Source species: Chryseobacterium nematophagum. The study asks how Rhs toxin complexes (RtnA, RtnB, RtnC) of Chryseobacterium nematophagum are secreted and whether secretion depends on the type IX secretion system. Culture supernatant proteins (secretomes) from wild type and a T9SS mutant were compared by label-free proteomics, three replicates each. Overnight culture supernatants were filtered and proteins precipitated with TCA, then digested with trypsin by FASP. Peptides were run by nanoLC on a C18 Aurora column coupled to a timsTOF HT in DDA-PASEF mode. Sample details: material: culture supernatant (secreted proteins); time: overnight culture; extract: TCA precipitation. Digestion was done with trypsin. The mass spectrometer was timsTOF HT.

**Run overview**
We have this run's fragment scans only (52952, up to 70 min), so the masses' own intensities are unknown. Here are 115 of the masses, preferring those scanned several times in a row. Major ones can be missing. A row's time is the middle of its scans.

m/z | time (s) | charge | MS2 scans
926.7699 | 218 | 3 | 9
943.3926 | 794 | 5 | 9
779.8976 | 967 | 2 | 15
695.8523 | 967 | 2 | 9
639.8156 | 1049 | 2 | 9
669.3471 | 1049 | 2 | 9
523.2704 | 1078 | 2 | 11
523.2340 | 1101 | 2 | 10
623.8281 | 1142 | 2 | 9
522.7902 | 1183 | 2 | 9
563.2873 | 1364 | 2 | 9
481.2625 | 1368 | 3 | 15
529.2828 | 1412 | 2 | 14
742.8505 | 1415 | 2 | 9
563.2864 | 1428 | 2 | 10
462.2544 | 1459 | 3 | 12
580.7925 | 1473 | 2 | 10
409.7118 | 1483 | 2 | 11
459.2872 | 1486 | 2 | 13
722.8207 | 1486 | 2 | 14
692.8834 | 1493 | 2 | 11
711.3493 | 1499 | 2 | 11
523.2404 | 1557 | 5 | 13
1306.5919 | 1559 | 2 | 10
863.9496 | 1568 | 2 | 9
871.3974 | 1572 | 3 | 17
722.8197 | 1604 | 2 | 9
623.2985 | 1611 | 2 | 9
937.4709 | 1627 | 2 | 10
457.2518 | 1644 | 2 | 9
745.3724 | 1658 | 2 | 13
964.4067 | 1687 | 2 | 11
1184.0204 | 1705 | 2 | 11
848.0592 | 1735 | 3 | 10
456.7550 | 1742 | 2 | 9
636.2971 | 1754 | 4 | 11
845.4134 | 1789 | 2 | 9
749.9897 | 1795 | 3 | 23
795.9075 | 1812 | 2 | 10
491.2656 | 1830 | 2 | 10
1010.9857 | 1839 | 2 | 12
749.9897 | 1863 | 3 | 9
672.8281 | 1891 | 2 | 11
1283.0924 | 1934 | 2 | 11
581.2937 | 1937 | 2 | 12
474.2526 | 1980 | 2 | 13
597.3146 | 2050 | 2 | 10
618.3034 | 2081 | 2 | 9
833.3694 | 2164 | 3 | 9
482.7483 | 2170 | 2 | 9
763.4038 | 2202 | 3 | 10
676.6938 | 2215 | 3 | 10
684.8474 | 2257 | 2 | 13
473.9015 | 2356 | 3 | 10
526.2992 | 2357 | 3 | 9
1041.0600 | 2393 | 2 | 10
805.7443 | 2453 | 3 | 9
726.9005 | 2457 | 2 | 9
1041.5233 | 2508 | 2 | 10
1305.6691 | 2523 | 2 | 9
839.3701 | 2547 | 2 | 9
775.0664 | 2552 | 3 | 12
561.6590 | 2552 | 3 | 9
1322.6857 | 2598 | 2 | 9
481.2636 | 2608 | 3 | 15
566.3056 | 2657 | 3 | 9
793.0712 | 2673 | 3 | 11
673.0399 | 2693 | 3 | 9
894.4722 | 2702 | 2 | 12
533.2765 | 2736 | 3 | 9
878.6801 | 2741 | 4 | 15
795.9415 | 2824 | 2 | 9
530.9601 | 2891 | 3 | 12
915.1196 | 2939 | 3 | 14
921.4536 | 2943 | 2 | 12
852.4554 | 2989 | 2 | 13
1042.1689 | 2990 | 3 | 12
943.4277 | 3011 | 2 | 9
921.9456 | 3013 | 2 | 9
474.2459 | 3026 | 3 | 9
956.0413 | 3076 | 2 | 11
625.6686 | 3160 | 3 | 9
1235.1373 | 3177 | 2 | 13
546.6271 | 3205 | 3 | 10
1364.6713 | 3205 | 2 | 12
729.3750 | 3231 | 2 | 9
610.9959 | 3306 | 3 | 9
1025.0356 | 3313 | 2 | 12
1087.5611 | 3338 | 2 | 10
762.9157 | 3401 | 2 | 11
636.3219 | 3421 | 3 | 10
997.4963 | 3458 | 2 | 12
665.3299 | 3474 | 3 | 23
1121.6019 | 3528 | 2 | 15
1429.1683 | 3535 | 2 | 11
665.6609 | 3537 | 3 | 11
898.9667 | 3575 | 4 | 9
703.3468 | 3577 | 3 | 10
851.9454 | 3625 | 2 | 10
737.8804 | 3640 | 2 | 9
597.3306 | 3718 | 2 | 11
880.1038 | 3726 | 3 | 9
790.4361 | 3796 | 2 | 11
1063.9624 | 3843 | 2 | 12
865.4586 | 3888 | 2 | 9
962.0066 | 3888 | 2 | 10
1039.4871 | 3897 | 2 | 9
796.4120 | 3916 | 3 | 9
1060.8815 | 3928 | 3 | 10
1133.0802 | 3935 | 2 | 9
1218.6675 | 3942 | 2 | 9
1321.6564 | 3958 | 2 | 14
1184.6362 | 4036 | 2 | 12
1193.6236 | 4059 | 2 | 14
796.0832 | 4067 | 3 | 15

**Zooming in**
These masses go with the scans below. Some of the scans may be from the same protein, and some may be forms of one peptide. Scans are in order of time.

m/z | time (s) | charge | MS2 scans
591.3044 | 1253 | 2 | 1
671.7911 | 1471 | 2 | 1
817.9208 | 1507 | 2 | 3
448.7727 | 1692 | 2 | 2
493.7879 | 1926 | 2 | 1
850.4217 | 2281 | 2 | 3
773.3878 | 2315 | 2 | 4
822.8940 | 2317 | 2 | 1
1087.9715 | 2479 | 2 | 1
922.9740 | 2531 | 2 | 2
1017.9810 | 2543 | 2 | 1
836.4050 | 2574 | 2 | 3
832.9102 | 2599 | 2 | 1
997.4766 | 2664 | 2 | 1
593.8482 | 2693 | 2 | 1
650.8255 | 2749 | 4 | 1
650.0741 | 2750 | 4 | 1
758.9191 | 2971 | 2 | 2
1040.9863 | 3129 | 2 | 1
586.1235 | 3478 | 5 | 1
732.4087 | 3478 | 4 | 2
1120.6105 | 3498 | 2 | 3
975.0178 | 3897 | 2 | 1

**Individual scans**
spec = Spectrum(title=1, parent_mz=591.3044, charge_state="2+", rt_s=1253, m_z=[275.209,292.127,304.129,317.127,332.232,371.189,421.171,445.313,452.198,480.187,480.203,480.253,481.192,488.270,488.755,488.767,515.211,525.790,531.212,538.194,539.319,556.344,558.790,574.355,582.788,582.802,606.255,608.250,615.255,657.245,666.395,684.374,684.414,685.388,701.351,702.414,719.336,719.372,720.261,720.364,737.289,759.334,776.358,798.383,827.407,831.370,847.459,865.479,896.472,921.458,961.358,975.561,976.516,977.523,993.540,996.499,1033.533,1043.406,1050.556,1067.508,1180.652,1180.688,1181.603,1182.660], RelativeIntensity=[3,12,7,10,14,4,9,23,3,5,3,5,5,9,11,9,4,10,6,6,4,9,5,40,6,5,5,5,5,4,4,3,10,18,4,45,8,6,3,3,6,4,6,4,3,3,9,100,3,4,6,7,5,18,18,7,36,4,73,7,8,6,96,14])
Likeliest peptide: MGQYQELGKK, probability 99%
Ion assignments:
- 275.209: y2
- 292.127: internal QY
- 317.127: b3
- 332.232: y3
- 421.171: internal YQE
- 445.313: y4
- 452.198: a4
- 480.187: b4
- 488.270: y8-H2O²⁺
- 488.755: y8-NH3²⁺
- 488.767: y8-H2O²⁺+i
- 525.790: y9²⁺
- 556.344: y5-H2O
- 574.355: y5
- 582.788: precursor-NH3²⁺
- 608.250: b5
- 684.414: y6-H2O
- 685.388: y6-NH3
- 702.414: y6
- 720.261: b6-NH3
- 737.289: b6
- 847.459: y7-H2O
- 865.479: y7
- 976.516: y8-NH3
- 993.540: y8
- 1033.533: y9-NH3
- 1050.556: y9
- 1181.603: precursor

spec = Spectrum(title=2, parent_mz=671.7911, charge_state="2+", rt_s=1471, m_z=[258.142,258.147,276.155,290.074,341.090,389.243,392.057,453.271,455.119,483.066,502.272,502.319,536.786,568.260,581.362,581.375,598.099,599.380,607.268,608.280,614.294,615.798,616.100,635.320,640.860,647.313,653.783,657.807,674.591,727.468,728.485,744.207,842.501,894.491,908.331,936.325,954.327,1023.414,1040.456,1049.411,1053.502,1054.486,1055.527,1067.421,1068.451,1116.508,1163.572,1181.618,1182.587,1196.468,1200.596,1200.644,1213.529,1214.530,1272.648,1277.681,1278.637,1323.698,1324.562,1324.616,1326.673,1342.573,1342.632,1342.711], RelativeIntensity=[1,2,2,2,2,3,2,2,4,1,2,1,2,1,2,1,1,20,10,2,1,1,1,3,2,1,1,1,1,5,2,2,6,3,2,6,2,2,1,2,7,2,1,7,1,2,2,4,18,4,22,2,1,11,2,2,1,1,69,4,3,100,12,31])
Likeliest peptide: no reliable match

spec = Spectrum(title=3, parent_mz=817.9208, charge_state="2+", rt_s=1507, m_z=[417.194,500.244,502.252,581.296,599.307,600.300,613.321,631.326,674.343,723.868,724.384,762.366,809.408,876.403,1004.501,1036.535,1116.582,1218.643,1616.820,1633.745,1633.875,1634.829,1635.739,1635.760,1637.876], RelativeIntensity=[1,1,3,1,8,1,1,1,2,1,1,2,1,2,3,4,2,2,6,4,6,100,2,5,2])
Likeliest peptide: TSVETIKNYPPEEK, probability 99%
Ion assignments:
- 417.194: b4
- 500.244: b5-H2O
- 502.252: y4
- 581.296: y5-H2O
- 599.307: y5
- 613.321: b6-H2O
- 631.326: b6
- 674.343: y11²⁺
- 723.868: y12²⁺
- 762.366: y6
- 809.408: precursor-NH3²⁺
- 876.403: y7
- 1004.501: y8
- 1036.535: b9
- 1218.643: y10
- 1634.829: precursor

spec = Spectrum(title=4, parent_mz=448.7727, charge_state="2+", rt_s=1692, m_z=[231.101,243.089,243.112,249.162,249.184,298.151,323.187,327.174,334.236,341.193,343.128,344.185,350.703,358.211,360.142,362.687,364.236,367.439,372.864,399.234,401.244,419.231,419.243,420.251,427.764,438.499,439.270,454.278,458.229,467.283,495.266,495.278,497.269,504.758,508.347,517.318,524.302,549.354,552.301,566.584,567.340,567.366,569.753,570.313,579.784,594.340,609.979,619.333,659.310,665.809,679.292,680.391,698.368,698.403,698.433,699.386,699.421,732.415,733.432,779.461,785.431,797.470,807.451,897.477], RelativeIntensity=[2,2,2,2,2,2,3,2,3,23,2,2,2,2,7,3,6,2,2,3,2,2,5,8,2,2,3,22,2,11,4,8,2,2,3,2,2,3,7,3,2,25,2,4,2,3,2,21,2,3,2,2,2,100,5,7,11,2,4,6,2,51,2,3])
Likeliest peptide: VVMLLHGK, probability 99%
Ion assignments:
- 341.193: y3
- 364.236: internal LLH
- 399.234: y7²⁺
- 454.278: y4
- 495.278: internal MLLH
- 567.366: y5
- 698.403: y6
- 797.470: y7

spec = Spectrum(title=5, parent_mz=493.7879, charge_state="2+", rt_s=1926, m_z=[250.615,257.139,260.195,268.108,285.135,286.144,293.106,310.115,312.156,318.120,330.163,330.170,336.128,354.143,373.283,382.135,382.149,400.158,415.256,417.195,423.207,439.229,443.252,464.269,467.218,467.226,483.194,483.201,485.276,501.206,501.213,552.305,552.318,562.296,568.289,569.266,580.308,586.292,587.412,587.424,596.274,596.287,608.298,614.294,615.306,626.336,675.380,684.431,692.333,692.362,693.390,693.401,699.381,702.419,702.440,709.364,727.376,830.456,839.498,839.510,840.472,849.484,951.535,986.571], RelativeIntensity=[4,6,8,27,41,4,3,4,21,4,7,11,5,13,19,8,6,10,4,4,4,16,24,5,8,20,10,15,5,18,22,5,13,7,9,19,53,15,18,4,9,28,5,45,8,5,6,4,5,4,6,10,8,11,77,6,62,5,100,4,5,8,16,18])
Likeliest peptide: FHDTILLK, probability 99%
Ion assignments:
- 257.139: a2
- 260.195: y2
- 285.135: b2
- 336.128: internal HDT-H2O
- 354.143: internal HDT
- 373.283: y3
- 382.149: b3-H2O
- 400.158: b3
- 443.252: internal DTIL
- 467.226: internal HDTI
- 483.201: b4-H2O
- 485.276: precursor-NH3²⁺
- 501.206: b4
- 587.412: y5
- 596.287: b5-H2O
- 614.294: b5
- 684.431: y6-H2O
- 699.381: a6
- 702.440: y6
- 709.364: b6-H2O
- 727.376: b6
- 839.498: y7
- 986.571: precursor

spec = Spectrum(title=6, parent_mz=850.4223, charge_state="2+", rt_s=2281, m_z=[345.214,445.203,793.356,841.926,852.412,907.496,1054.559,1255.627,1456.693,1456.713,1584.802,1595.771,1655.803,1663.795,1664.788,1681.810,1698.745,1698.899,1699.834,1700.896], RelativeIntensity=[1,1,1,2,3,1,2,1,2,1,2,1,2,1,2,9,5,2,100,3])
Likeliest peptide: DKNSSNFFNTSLTPK, probability 90%
Ion assignments:
- 345.214: y3
- 445.203: b4
- 793.356: b7
- 907.496: y8
- 1054.559: y9
- 1255.627: y11
- 1456.693: b13
- 1456.713: y13
- 1584.802: y14
- 1699.834: precursor

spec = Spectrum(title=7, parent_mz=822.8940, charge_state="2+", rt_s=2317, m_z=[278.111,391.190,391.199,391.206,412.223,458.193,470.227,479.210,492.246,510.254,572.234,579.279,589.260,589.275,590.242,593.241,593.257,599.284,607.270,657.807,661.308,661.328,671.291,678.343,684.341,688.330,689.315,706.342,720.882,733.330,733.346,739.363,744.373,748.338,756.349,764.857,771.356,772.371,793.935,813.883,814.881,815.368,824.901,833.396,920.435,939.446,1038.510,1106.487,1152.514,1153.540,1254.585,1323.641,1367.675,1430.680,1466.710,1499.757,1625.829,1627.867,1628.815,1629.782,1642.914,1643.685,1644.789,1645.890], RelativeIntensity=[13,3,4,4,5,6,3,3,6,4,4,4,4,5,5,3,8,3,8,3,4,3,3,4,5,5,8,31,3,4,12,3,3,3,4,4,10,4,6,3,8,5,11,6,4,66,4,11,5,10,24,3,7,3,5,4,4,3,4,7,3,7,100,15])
Likeliest peptide: YNITDVPASSDFKTS, probability 90%
Ion assignments:
- 278.111: b2
- 391.199: b3
- 458.193: internal PASSD
- 470.227: y9²⁺
- 492.246: b4
- 579.279: y5-H2O
- 589.260: b5-H2O
- 590.242: b5-NH3
- 607.270: b5
- 678.343: a6
- 684.341: y13²⁺
- 688.330: b6-H2O
- 689.315: b6-NH3
- 706.342: b6
- 771.356: y7
- 813.883: precursor-H2O²⁺
- 939.446: y9
- 1038.510: y10
- 1153.540: y11
- 1254.585: y12
- 1367.675: y13
- 1644.789: precursor

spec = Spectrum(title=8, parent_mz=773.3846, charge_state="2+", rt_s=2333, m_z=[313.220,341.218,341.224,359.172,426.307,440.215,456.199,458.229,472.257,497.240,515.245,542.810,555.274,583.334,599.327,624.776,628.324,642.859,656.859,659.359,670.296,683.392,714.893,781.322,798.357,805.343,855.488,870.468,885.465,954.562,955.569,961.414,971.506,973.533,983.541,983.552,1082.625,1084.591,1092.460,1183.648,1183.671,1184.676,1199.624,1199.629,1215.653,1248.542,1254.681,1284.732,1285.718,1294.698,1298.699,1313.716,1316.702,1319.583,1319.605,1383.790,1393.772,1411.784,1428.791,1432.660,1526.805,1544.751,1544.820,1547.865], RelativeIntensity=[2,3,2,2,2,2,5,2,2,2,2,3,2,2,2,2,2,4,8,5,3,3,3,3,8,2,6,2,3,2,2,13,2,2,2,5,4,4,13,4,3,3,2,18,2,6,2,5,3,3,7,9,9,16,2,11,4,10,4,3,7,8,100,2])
Likeliest peptide: ILAGVMYQDVYHH, probability 99%
Ion assignments:
- 456.199: y3
- 555.274: y4
- 624.776: y10²⁺
- 670.296: y5
- 781.322: y6-NH3
- 798.357: y6
- 961.414: y7
- 1092.460: y8
- 1248.542: y10
- 1319.583: y11
- 1432.660: y12

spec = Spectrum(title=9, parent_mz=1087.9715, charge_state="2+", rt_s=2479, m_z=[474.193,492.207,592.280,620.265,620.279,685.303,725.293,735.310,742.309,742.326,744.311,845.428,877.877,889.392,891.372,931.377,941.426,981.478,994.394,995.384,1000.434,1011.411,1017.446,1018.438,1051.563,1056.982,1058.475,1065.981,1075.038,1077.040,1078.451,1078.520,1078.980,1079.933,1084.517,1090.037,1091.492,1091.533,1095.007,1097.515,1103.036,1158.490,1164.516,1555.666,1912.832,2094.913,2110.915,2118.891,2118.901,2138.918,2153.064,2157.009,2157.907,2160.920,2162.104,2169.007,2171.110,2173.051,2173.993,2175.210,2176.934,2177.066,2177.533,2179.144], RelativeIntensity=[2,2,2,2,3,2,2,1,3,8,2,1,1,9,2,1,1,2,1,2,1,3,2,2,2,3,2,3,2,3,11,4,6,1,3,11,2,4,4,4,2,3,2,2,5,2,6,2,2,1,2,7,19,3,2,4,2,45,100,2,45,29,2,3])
Likeliest peptide: FDGTAQNNYFQFGM(+15.99)GNYGK, probability 90%
Ion assignments:
- 474.193: b5-H2O
- 492.207: b5
- 620.265: b6
- 685.303: y6
- 725.293: y7-NH3
- 742.326: y7
- 877.877: y15²⁺
- 889.392: y8
- 994.394: b9-NH3
- 1000.434: y9-NH3
- 1011.411: b9
- 1017.446: y9
- 1078.980: precursor-H2O²⁺
- 1158.490: b10
- 1164.516: y10
- 1555.666: y13
- 1912.832: y17

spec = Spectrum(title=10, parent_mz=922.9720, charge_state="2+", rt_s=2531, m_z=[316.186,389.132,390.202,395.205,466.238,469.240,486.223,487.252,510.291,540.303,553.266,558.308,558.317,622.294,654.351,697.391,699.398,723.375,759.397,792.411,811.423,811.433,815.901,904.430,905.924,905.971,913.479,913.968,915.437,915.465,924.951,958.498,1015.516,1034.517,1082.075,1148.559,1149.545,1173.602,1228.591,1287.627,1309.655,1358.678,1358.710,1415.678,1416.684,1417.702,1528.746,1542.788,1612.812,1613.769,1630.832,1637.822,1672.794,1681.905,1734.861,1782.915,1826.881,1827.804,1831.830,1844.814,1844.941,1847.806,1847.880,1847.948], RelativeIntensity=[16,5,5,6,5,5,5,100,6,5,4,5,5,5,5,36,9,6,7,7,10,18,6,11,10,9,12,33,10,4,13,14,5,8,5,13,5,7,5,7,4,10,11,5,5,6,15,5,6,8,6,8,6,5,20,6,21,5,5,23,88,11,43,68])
Likeliest peptide: TLTIENSQFNPIPQDK, probability 99%
Ion assignments:
- 316.186: b3
- 390.202: y3
- 469.240: y4-H2O
- 487.252: y4
- 540.303: b5-H2O
- 558.317: b5
- 654.351: b6-H2O
- 697.391: y6
- 759.397: b7
- 811.433: y7
- 815.901: y14²⁺
- 913.968: precursor-H2O²⁺
- 958.498: y8
- 1034.517: b9
- 1148.559: b10
- 1173.602: y10
- 1228.591: b11-NH3
- 1287.627: y11
- 1358.710: b12
- 1416.684: y12
- 1612.812: y14-H2O
- 1613.769: y14-NH3
- 1630.832: y14
- 1844.941: precursor

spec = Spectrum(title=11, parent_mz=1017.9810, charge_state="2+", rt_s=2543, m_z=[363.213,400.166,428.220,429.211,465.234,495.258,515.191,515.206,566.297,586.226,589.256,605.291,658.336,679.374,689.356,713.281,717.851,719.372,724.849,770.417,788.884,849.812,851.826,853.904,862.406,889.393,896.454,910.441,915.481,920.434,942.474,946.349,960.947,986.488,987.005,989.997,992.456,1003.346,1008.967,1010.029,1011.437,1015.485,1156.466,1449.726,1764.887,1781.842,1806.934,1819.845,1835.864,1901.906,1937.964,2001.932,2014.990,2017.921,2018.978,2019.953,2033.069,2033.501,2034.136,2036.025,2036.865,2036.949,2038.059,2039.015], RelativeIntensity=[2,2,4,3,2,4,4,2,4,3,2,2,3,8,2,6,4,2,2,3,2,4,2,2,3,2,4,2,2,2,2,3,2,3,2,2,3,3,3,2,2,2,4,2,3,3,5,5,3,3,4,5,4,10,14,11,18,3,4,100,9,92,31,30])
Likeliest peptide: DHFDAQENQASILANFSK, probability 90%
Ion assignments:
- 400.166: b3
- 495.258: y4
- 515.191: b4
- 566.297: y5
- 586.226: b5
- 679.374: y6
- 1008.967: precursor-H2O²⁺
- 1156.466: b10
- 1449.726: y13
- 1764.887: y16-H2O
- 1901.906: y17-H2O

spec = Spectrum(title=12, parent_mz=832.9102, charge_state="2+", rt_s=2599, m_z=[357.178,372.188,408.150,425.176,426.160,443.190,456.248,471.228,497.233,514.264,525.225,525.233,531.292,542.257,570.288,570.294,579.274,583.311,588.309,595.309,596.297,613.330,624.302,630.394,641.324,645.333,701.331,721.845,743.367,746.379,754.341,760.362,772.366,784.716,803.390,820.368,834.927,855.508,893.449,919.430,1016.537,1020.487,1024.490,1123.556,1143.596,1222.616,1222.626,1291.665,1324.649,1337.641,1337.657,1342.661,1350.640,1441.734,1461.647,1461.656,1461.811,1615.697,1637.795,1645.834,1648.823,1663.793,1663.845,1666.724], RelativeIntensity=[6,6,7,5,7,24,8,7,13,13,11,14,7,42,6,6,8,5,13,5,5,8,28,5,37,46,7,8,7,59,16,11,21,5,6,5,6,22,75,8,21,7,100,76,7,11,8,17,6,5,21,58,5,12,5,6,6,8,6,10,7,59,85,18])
Likeliest peptide: ANAADVVMFTGGDQLR, probability 99%
Ion assignments:
- 357.178: internal DQL
- 425.176: b5-H2O
- 426.160: b5-NH3
- 443.190: b5
- 514.264: y4-NH3
- 525.233: b6-NH3
- 531.292: y4
- 542.257: b6
- 570.294: y5-H2O
- 588.309: y5
- 613.330: a7
- 624.302: b7-NH3
- 641.324: b7
- 645.333: y6
- 746.379: y7
- 772.366: b8
- 893.449: y8
- 919.430: b9
- 1020.487: b10
- 1024.490: y9
- 1123.556: y10
- 1222.626: y11
- 1337.657: y12

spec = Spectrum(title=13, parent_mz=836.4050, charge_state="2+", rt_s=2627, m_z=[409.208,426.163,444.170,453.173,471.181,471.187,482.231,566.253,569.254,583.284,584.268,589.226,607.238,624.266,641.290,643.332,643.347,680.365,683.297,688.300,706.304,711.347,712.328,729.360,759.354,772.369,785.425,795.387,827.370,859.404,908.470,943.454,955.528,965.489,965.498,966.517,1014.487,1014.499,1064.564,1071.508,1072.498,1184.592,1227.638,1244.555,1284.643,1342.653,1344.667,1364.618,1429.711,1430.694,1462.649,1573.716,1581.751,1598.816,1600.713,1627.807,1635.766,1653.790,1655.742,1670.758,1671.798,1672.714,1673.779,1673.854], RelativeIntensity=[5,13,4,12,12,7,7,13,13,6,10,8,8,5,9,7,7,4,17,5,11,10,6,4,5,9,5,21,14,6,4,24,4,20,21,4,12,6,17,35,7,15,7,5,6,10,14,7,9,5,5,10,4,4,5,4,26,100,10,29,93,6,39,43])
Likeliest peptide: QNSGTLGAFLNSYGDK, probability 99%
Ion assignments:
- 471.181: b5-NH3
- 482.231: y4
- 569.254: y5
- 583.284: b6-H2O
- 584.268: b6-NH3
- 641.290: b7-NH3
- 643.332: y12²⁺
- 683.297: y6
- 711.347: b8-H2O
- 712.328: b8-NH3
- 729.360: b8
- 772.369: y15²⁺
- 859.404: b9-NH3
- 943.454: y8
- 1014.487: y9
- 1071.508: y10
- 1184.592: y11
- 1342.653: y13
- 1429.711: y14
- 1671.798: precursor

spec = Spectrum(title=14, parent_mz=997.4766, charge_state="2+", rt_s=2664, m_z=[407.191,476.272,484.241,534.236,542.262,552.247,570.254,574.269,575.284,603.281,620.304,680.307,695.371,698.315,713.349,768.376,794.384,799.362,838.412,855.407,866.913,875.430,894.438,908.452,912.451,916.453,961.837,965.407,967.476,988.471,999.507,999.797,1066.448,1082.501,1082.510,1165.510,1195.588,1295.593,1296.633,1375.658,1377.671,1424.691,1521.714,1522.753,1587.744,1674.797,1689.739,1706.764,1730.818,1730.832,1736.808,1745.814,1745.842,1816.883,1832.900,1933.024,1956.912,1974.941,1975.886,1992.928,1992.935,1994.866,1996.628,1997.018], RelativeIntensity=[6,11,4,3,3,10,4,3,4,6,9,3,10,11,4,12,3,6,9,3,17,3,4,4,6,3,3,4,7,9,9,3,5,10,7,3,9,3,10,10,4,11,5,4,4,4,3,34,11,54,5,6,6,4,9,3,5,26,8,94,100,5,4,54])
Likeliest peptide: TFASYQTIDQAYESELK, probability 99%
Ion assignments:
- 407.191: b4
- 476.272: y4
- 484.241: y8²⁺
- 542.262: a5
- 552.247: b5-H2O
- 570.254: b5
- 680.307: b6-H2O
- 698.315: b6
- 768.376: y6
- 794.384: y13²⁺
- 799.362: b7
- 894.438: b8-H2O
- 912.451: b8
- 967.476: y8
- 988.471: precursor-H2O²⁺
- 1082.501: y9
- 1195.588: y10
- 1296.633: y11
- 1424.691: y12
- 1587.744: y13
- 1674.797: y14
- 1745.814: y15
Another precursor seems to contribute: SGLTNFPIVTGDM(+15.99)NVGDNK [z=2] - b6 620.304, y10 1066.448, y11 1165.510, y13 1375.658

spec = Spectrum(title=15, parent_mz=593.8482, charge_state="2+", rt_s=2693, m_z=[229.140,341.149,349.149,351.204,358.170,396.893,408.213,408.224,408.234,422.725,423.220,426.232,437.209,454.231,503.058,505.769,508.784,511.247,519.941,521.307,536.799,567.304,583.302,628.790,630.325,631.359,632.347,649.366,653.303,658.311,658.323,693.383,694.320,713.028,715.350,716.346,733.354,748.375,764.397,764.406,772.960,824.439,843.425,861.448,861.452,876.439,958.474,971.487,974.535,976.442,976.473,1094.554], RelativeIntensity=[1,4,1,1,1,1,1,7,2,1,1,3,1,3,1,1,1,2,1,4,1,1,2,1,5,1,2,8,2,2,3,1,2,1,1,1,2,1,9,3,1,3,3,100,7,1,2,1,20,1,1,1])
Likeliest peptide: VIIPDQIGFGK, probability 99%
Ion assignments:
- 341.149: internal PDQ
- 351.204: y3
- 408.224: y4
- 454.231: internal IPDQ
- 521.307: y5
- 632.347: y6-NH3
- 649.366: y6
- 658.323: internal PDQIGF
- 764.397: y7
- 843.425: y8-H2O
- 861.448: y8
- 974.535: y9

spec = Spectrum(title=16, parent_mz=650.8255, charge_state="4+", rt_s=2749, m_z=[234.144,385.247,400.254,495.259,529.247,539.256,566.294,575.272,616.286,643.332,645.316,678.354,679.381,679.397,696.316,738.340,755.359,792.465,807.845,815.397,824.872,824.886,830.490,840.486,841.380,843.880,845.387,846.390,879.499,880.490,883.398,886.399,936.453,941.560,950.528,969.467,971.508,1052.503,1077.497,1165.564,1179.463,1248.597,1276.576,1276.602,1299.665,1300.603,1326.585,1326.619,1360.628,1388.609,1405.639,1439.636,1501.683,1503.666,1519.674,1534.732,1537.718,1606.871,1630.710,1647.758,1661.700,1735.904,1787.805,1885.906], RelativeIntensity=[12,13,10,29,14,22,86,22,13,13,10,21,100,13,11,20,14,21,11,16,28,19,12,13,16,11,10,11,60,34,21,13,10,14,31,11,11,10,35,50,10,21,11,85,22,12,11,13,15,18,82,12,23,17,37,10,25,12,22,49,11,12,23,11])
Likeliest peptide: SSFLKDHFDAQENQASILANFSK picked at isotope +3, probability 60%; alternatively SSFLKDHFDAQEN(+0.98)QASILANFSK picked at isotope +2, probability 25%; alternatively SSFLKDHFDAQENQ(+0.98)ASILANFSK picked at isotope +2, probability 10%
Ion assignments under the best match:
- 234.144: y2
- 385.247: internal ASIL
- 495.259: y4
- 539.256: b9²⁺
- 566.294: y5
- 678.354: b6
- 679.381: y6
- 792.465: y7
- 815.397: b7
- 879.499: y8
- 950.528: y9
- 1077.497: b9
- 1248.597: a11
- 1276.602: b11
- 1388.609: b12-NH3
- 1405.639: b12
- 1501.683: b13-H2O
- 1519.674: b13
- 1630.710: b14-NH3
- 1647.758: b14
- 1787.805: b16-H2O

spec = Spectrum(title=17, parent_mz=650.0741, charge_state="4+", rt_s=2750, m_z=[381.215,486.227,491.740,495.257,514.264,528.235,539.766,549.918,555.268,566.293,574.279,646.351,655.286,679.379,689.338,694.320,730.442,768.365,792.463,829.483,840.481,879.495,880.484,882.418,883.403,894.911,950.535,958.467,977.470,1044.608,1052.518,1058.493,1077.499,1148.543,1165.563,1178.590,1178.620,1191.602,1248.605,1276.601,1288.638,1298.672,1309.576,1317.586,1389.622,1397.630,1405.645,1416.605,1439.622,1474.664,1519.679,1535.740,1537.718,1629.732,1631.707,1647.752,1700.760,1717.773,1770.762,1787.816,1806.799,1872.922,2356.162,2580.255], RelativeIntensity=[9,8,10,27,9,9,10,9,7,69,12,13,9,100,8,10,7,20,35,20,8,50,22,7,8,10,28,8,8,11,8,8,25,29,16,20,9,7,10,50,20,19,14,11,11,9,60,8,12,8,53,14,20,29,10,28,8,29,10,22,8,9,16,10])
Against scan 11, the neutral mass is about 562.32 Da heavier. Recurring here: that scan's y4, y5 and y6. Shifted by that mass: that scan's b4 to 1077.499 (b9 here), b5 to 1148.543 (b10 here).
Likeliest peptide: SSFLKDHFDAQENQASILANFSK, probability 99%
Ion assignments:
- 381.215: y3
- 495.257: y4
- 549.918: b14³⁺
- 566.293: y5
- 679.379: y6
- 694.320: b12-H2O²⁺
- 792.463: y7
- 879.495: y8
- 894.911: b16-NH3²⁺
- 950.535: y9
- 1077.499: b9
- 1148.543: b10
- 1248.605: a11
- 1276.601: b11
- 1405.645: b12
- 1519.679: b13
- 1629.732: b14-H2O
- 1647.752: b14
- 1700.760: b15-H2O
- 1787.816: b16-H2O

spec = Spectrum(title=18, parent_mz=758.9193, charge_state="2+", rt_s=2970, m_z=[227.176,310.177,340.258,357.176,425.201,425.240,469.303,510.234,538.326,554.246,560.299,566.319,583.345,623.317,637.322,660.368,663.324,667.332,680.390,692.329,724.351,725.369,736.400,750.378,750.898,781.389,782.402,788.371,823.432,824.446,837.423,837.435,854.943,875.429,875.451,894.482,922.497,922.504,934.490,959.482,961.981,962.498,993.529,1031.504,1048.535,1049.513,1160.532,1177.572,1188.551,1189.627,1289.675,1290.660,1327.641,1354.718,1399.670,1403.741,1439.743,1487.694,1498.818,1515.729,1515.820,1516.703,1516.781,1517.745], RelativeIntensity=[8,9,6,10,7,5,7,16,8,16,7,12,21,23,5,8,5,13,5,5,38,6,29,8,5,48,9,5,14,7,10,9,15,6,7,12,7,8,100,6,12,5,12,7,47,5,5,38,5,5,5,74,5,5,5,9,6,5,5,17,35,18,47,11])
Likeliest peptide: LILENPIGLEDYK, probability 99%
Ion assignments:
- 227.176: b2
- 310.177: y2
- 340.258: b3
- 357.176: internal LEN
- 425.201: y3
- 469.303: b4
- 554.246: y4
- 566.319: b5-NH3
- 583.345: b5
- 637.322: y11-NH3²⁺
- 667.332: y5
- 724.351: y6
- 837.435: y7
- 934.490: y8
- 1031.504: y9-NH3
- 1048.535: y9
- 1177.572: y10
- 1290.660: y11
- 1403.741: y12

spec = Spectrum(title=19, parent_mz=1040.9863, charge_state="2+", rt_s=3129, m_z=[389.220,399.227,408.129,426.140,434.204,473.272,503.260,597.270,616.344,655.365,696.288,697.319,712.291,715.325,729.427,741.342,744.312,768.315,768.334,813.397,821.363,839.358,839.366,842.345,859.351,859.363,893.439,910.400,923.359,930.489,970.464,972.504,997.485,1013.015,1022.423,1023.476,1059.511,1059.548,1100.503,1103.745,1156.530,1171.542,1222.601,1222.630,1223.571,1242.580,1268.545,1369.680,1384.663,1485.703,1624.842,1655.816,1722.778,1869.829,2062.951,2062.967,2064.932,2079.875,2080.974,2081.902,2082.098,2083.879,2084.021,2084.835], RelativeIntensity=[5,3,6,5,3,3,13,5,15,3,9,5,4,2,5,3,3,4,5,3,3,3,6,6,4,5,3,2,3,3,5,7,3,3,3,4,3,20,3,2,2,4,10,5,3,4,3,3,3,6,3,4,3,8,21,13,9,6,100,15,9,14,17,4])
Likeliest peptide: VNGYYDFYSNEILNDVR, probability 99%
Ion assignments:
- 389.220: y3
- 434.204: b4
- 503.260: y4
- 597.270: b5
- 616.344: y5
- 712.291: b6
- 729.427: y6
- 842.345: b7-NH3
- 859.363: b7
- 972.504: y8
- 1022.423: b8
- 1059.548: y9
- 1222.601: y10
- 1369.680: y11
- 2080.974: precursor

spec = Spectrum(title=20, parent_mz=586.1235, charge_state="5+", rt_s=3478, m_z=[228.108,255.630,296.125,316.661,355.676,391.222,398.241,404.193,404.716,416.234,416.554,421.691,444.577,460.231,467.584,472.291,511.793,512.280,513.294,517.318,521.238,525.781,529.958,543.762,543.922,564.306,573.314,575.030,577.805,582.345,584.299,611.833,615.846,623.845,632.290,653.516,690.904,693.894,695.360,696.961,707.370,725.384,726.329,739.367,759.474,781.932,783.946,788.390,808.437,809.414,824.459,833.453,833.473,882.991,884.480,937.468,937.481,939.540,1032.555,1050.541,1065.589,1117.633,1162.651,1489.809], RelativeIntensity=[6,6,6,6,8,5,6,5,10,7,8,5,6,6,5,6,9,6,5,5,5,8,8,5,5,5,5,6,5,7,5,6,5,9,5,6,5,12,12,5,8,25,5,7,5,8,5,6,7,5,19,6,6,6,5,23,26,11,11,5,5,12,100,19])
Likeliest peptide: HKENSVIEIITTASQIPQIVGTEYKK, probability 90%
Ion assignments:
- 398.241: internal QIVG
- 404.716: b7²⁺
- 460.231: b8-H2O²⁺
- 525.781: b9²⁺
- 573.314: b10-H2O²⁺
- 623.845: b11-H2O²⁺
- 693.894: y12-NH3²⁺
- 695.360: b6
- 707.370: y6-H2O
- 725.384: y6
- 808.437: b7
- 824.459: y7
- 882.991: b16²⁺
- 937.468: b8
- 1032.555: b9-H2O
- 1050.541: b9
- 1065.589: y9
- 1162.651: y10

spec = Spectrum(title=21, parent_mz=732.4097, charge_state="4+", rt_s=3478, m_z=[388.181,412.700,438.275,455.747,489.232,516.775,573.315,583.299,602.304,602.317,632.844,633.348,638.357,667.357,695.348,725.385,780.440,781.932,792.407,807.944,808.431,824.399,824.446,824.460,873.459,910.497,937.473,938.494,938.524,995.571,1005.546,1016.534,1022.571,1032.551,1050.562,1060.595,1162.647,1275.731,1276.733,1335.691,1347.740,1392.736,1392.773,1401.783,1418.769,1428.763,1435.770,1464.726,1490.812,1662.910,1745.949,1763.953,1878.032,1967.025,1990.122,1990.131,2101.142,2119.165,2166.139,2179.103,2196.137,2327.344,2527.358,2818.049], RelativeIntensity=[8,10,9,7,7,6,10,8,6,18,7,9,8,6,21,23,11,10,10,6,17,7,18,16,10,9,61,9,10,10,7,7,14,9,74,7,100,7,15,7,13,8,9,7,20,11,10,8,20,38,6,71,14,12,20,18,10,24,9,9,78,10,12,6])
Same neutral mass as scan 20, in a different charge state and at about the same time. Shared peaks include that scan's b6, b7, b8, b9, y6, y7 and y10.
Likeliest peptide: HKENSVIEIITTASQIPQIVGTEYKK, probability 90%
Ion assignments:
- 388.181: internal TASQ
- 438.275: y3
- 516.775: b9-H2O²⁺
- 573.315: b10-H2O²⁺
- 632.844: b11²⁺
- 633.348: b11²⁺+i
- 667.357: a6
- 695.348: b6
- 725.385: y6
- 780.440: a7
- 808.431: b7
- 824.446: y7
- 937.473: b8
- 995.571: y18²⁺
- 1032.551: b9-H2O
- 1050.562: b9
- 1162.647: y10
- 1275.731: y11
- 1347.740: b12-H2O
- 1418.769: b13-H2O
- 1490.812: y13
- 1662.910: y15
- 1745.949: y16-H2O
- 1763.953: y16
- 1990.122: y18
- 2101.142: y19-H2O
- 2119.165: y19

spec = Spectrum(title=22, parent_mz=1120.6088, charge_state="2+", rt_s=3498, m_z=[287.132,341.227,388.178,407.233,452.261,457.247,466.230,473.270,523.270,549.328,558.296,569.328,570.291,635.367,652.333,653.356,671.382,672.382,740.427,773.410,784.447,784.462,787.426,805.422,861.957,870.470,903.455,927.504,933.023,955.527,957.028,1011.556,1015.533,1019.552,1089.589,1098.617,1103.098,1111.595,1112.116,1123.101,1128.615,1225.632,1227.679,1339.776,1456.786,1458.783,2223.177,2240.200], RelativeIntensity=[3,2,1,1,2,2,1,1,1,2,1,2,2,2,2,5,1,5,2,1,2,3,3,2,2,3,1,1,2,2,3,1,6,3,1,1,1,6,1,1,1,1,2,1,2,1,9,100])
Likeliest peptide: TTQGLGLIDNVIIDTHFVQR, probability 99%
Ion assignments:
- 388.178: b4
- 558.296: b6
- 653.356: b7-H2O
- 671.382: b7
- 784.462: b8
- 787.426: y6
- 861.957: y15-NH3²⁺
- 870.470: y15²⁺
- 955.527: y17²⁺
- 1015.533: y8
- 1019.552: y18²⁺
- 1111.595: precursor-H2O²⁺
- 1128.615: y9
- 1227.679: y10
- 2240.200: precursor

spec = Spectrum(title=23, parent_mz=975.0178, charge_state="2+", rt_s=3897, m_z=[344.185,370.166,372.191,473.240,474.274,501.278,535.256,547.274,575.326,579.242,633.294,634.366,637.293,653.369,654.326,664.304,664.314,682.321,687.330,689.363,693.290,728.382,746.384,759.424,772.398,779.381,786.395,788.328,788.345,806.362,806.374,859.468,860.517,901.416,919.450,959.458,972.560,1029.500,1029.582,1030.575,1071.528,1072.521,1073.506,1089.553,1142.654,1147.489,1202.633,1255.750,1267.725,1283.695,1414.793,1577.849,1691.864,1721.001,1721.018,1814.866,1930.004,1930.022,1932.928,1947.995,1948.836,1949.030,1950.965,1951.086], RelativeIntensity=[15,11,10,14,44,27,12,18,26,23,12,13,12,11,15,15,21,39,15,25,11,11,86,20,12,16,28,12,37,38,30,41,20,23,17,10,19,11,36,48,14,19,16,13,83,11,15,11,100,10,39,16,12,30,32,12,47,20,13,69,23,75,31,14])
Likeliest peptide: SNVYDNILGLIGNTPMVK picked at isotope +1, probability 90%
Ion assignments:
- 474.274: y4
- 575.326: y5
- 579.242: b5
- 689.363: y6
- 693.290: b6
- 728.382: y7-H2O
- 746.384: y7
- 788.345: b7-H2O
- 806.374: b7
- 859.468: y8
- 919.450: b8
- 959.458: b9-NH3
- 972.560: y9
- 1029.582: y10
- 1071.528: b10-H2O
- 1072.521: b10-NH3
- 1089.553: b10
- 1142.654: y11
- 1202.633: b11
- 1255.750: y12

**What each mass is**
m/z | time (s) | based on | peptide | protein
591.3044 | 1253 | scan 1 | MGQYQELGKK | Alpha/beta hydrolase (A0A3M7L761)
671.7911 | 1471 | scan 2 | not assigned | -
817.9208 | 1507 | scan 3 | TSVETIKNYPPEEK | TonB-dependent receptor (A0A3M7L8W3)
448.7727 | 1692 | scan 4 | VVMLLHGK | Alpha/beta hydrolase (A0A3M7L761)
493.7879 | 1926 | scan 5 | FHDTILLK | Cyanophycinase (A0A3M7TK37)
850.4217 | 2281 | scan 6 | DKNSSNFFNTSLTPK | TonB-dependent receptor (A0A3M7L8W3)
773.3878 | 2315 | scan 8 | ILAGVMYQDVYHH | DUF1684 domain-containing protein (A0A3M7TKT7)
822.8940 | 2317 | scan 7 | YNITDVPASSDFKTS | TonB-dependent receptor (A0A3M7L8W3)
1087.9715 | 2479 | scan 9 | FDGTAQNNYFQFGM(+15.99)GNYGK | TonB-dependent receptor (A0A3M7L8W3)
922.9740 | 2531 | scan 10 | TLTIENSQFNPIPQDK | Cyanophycinase (A0A3M7TK37)
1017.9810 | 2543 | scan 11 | DHFDAQENQASILANFSK | TonB-dependent receptor (A0A3M7L8W3)
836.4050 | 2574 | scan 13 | QNSGTLGAFLNSYGDK | TonB-dependent receptor (A0A3M7L8W3)
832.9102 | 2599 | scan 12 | ANAADVVMFTGGDQLR | Cyanophycinase (A0A3M7TK37)
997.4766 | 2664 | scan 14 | TFASYQTIDQAYESELK | Alpha/beta hydrolase (A0A3M7L761)
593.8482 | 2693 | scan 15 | VIIPDQIGFGK | Alpha/beta hydrolase (A0A3M7L761)
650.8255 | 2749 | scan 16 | SSFLKDHFDAQENQASILANFSK picked at isotope +3 (uncertain) | TonB-dependent receptor (A0A3M7L8W3)
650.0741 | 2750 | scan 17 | SSFLKDHFDAQENQASILANFSK | TonB-dependent receptor (A0A3M7L8W3)
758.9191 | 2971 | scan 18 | LILENPIGLEDYK | Alpha/beta hydrolase (A0A3M7L761)
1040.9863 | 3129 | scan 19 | VNGYYDFYSNEILNDVR | TonB-dependent receptor (A0A3M7L8W3)
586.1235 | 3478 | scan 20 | HKENSVIEIITTASQIPQIVGTEYKK | Cyanophycinase (A0A3M7TK37)
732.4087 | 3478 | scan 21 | HKENSVIEIITTASQIPQIVGTEYKK | Cyanophycinase (A0A3M7TK37)
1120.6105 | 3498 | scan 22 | TTQGLGLIDNVIIDTHFVQR | Cyanophycinase (A0A3M7TK37)
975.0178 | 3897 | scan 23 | SNVYDNILGLIGNTPMVK picked at isotope +1 | Cysteine synthase family protein (A0A3M7L8C9)

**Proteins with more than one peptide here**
- Scans 1, 4, 14, 15 and 18: 5 peptides of Alpha/beta hydrolase (D1632_13305, A0A3M7L761). These scans cover residues 68-75, 96-106, 162-191 and 285-294 of its 331 residues.
- Scans 3, 6, 7, 9, 11, 13, 16, 17 and 19: 8 peptides of TonB-dependent receptor (D1632_12670, A0A3M7L8W3). These scans cover residues 46-59, 66-80, 91-109, 148-163, 202-218, 221-243 and 274-288 of its 593 residues.
- Scans 5, 10, 12, 20, 21 and 22: 5 peptides of Cyanophycinase (D1631_11810, A0A3M7TK37). These scans cover residues 49-74, 104-119, 129-136, 175-194 and 280-295 of its 295 residues.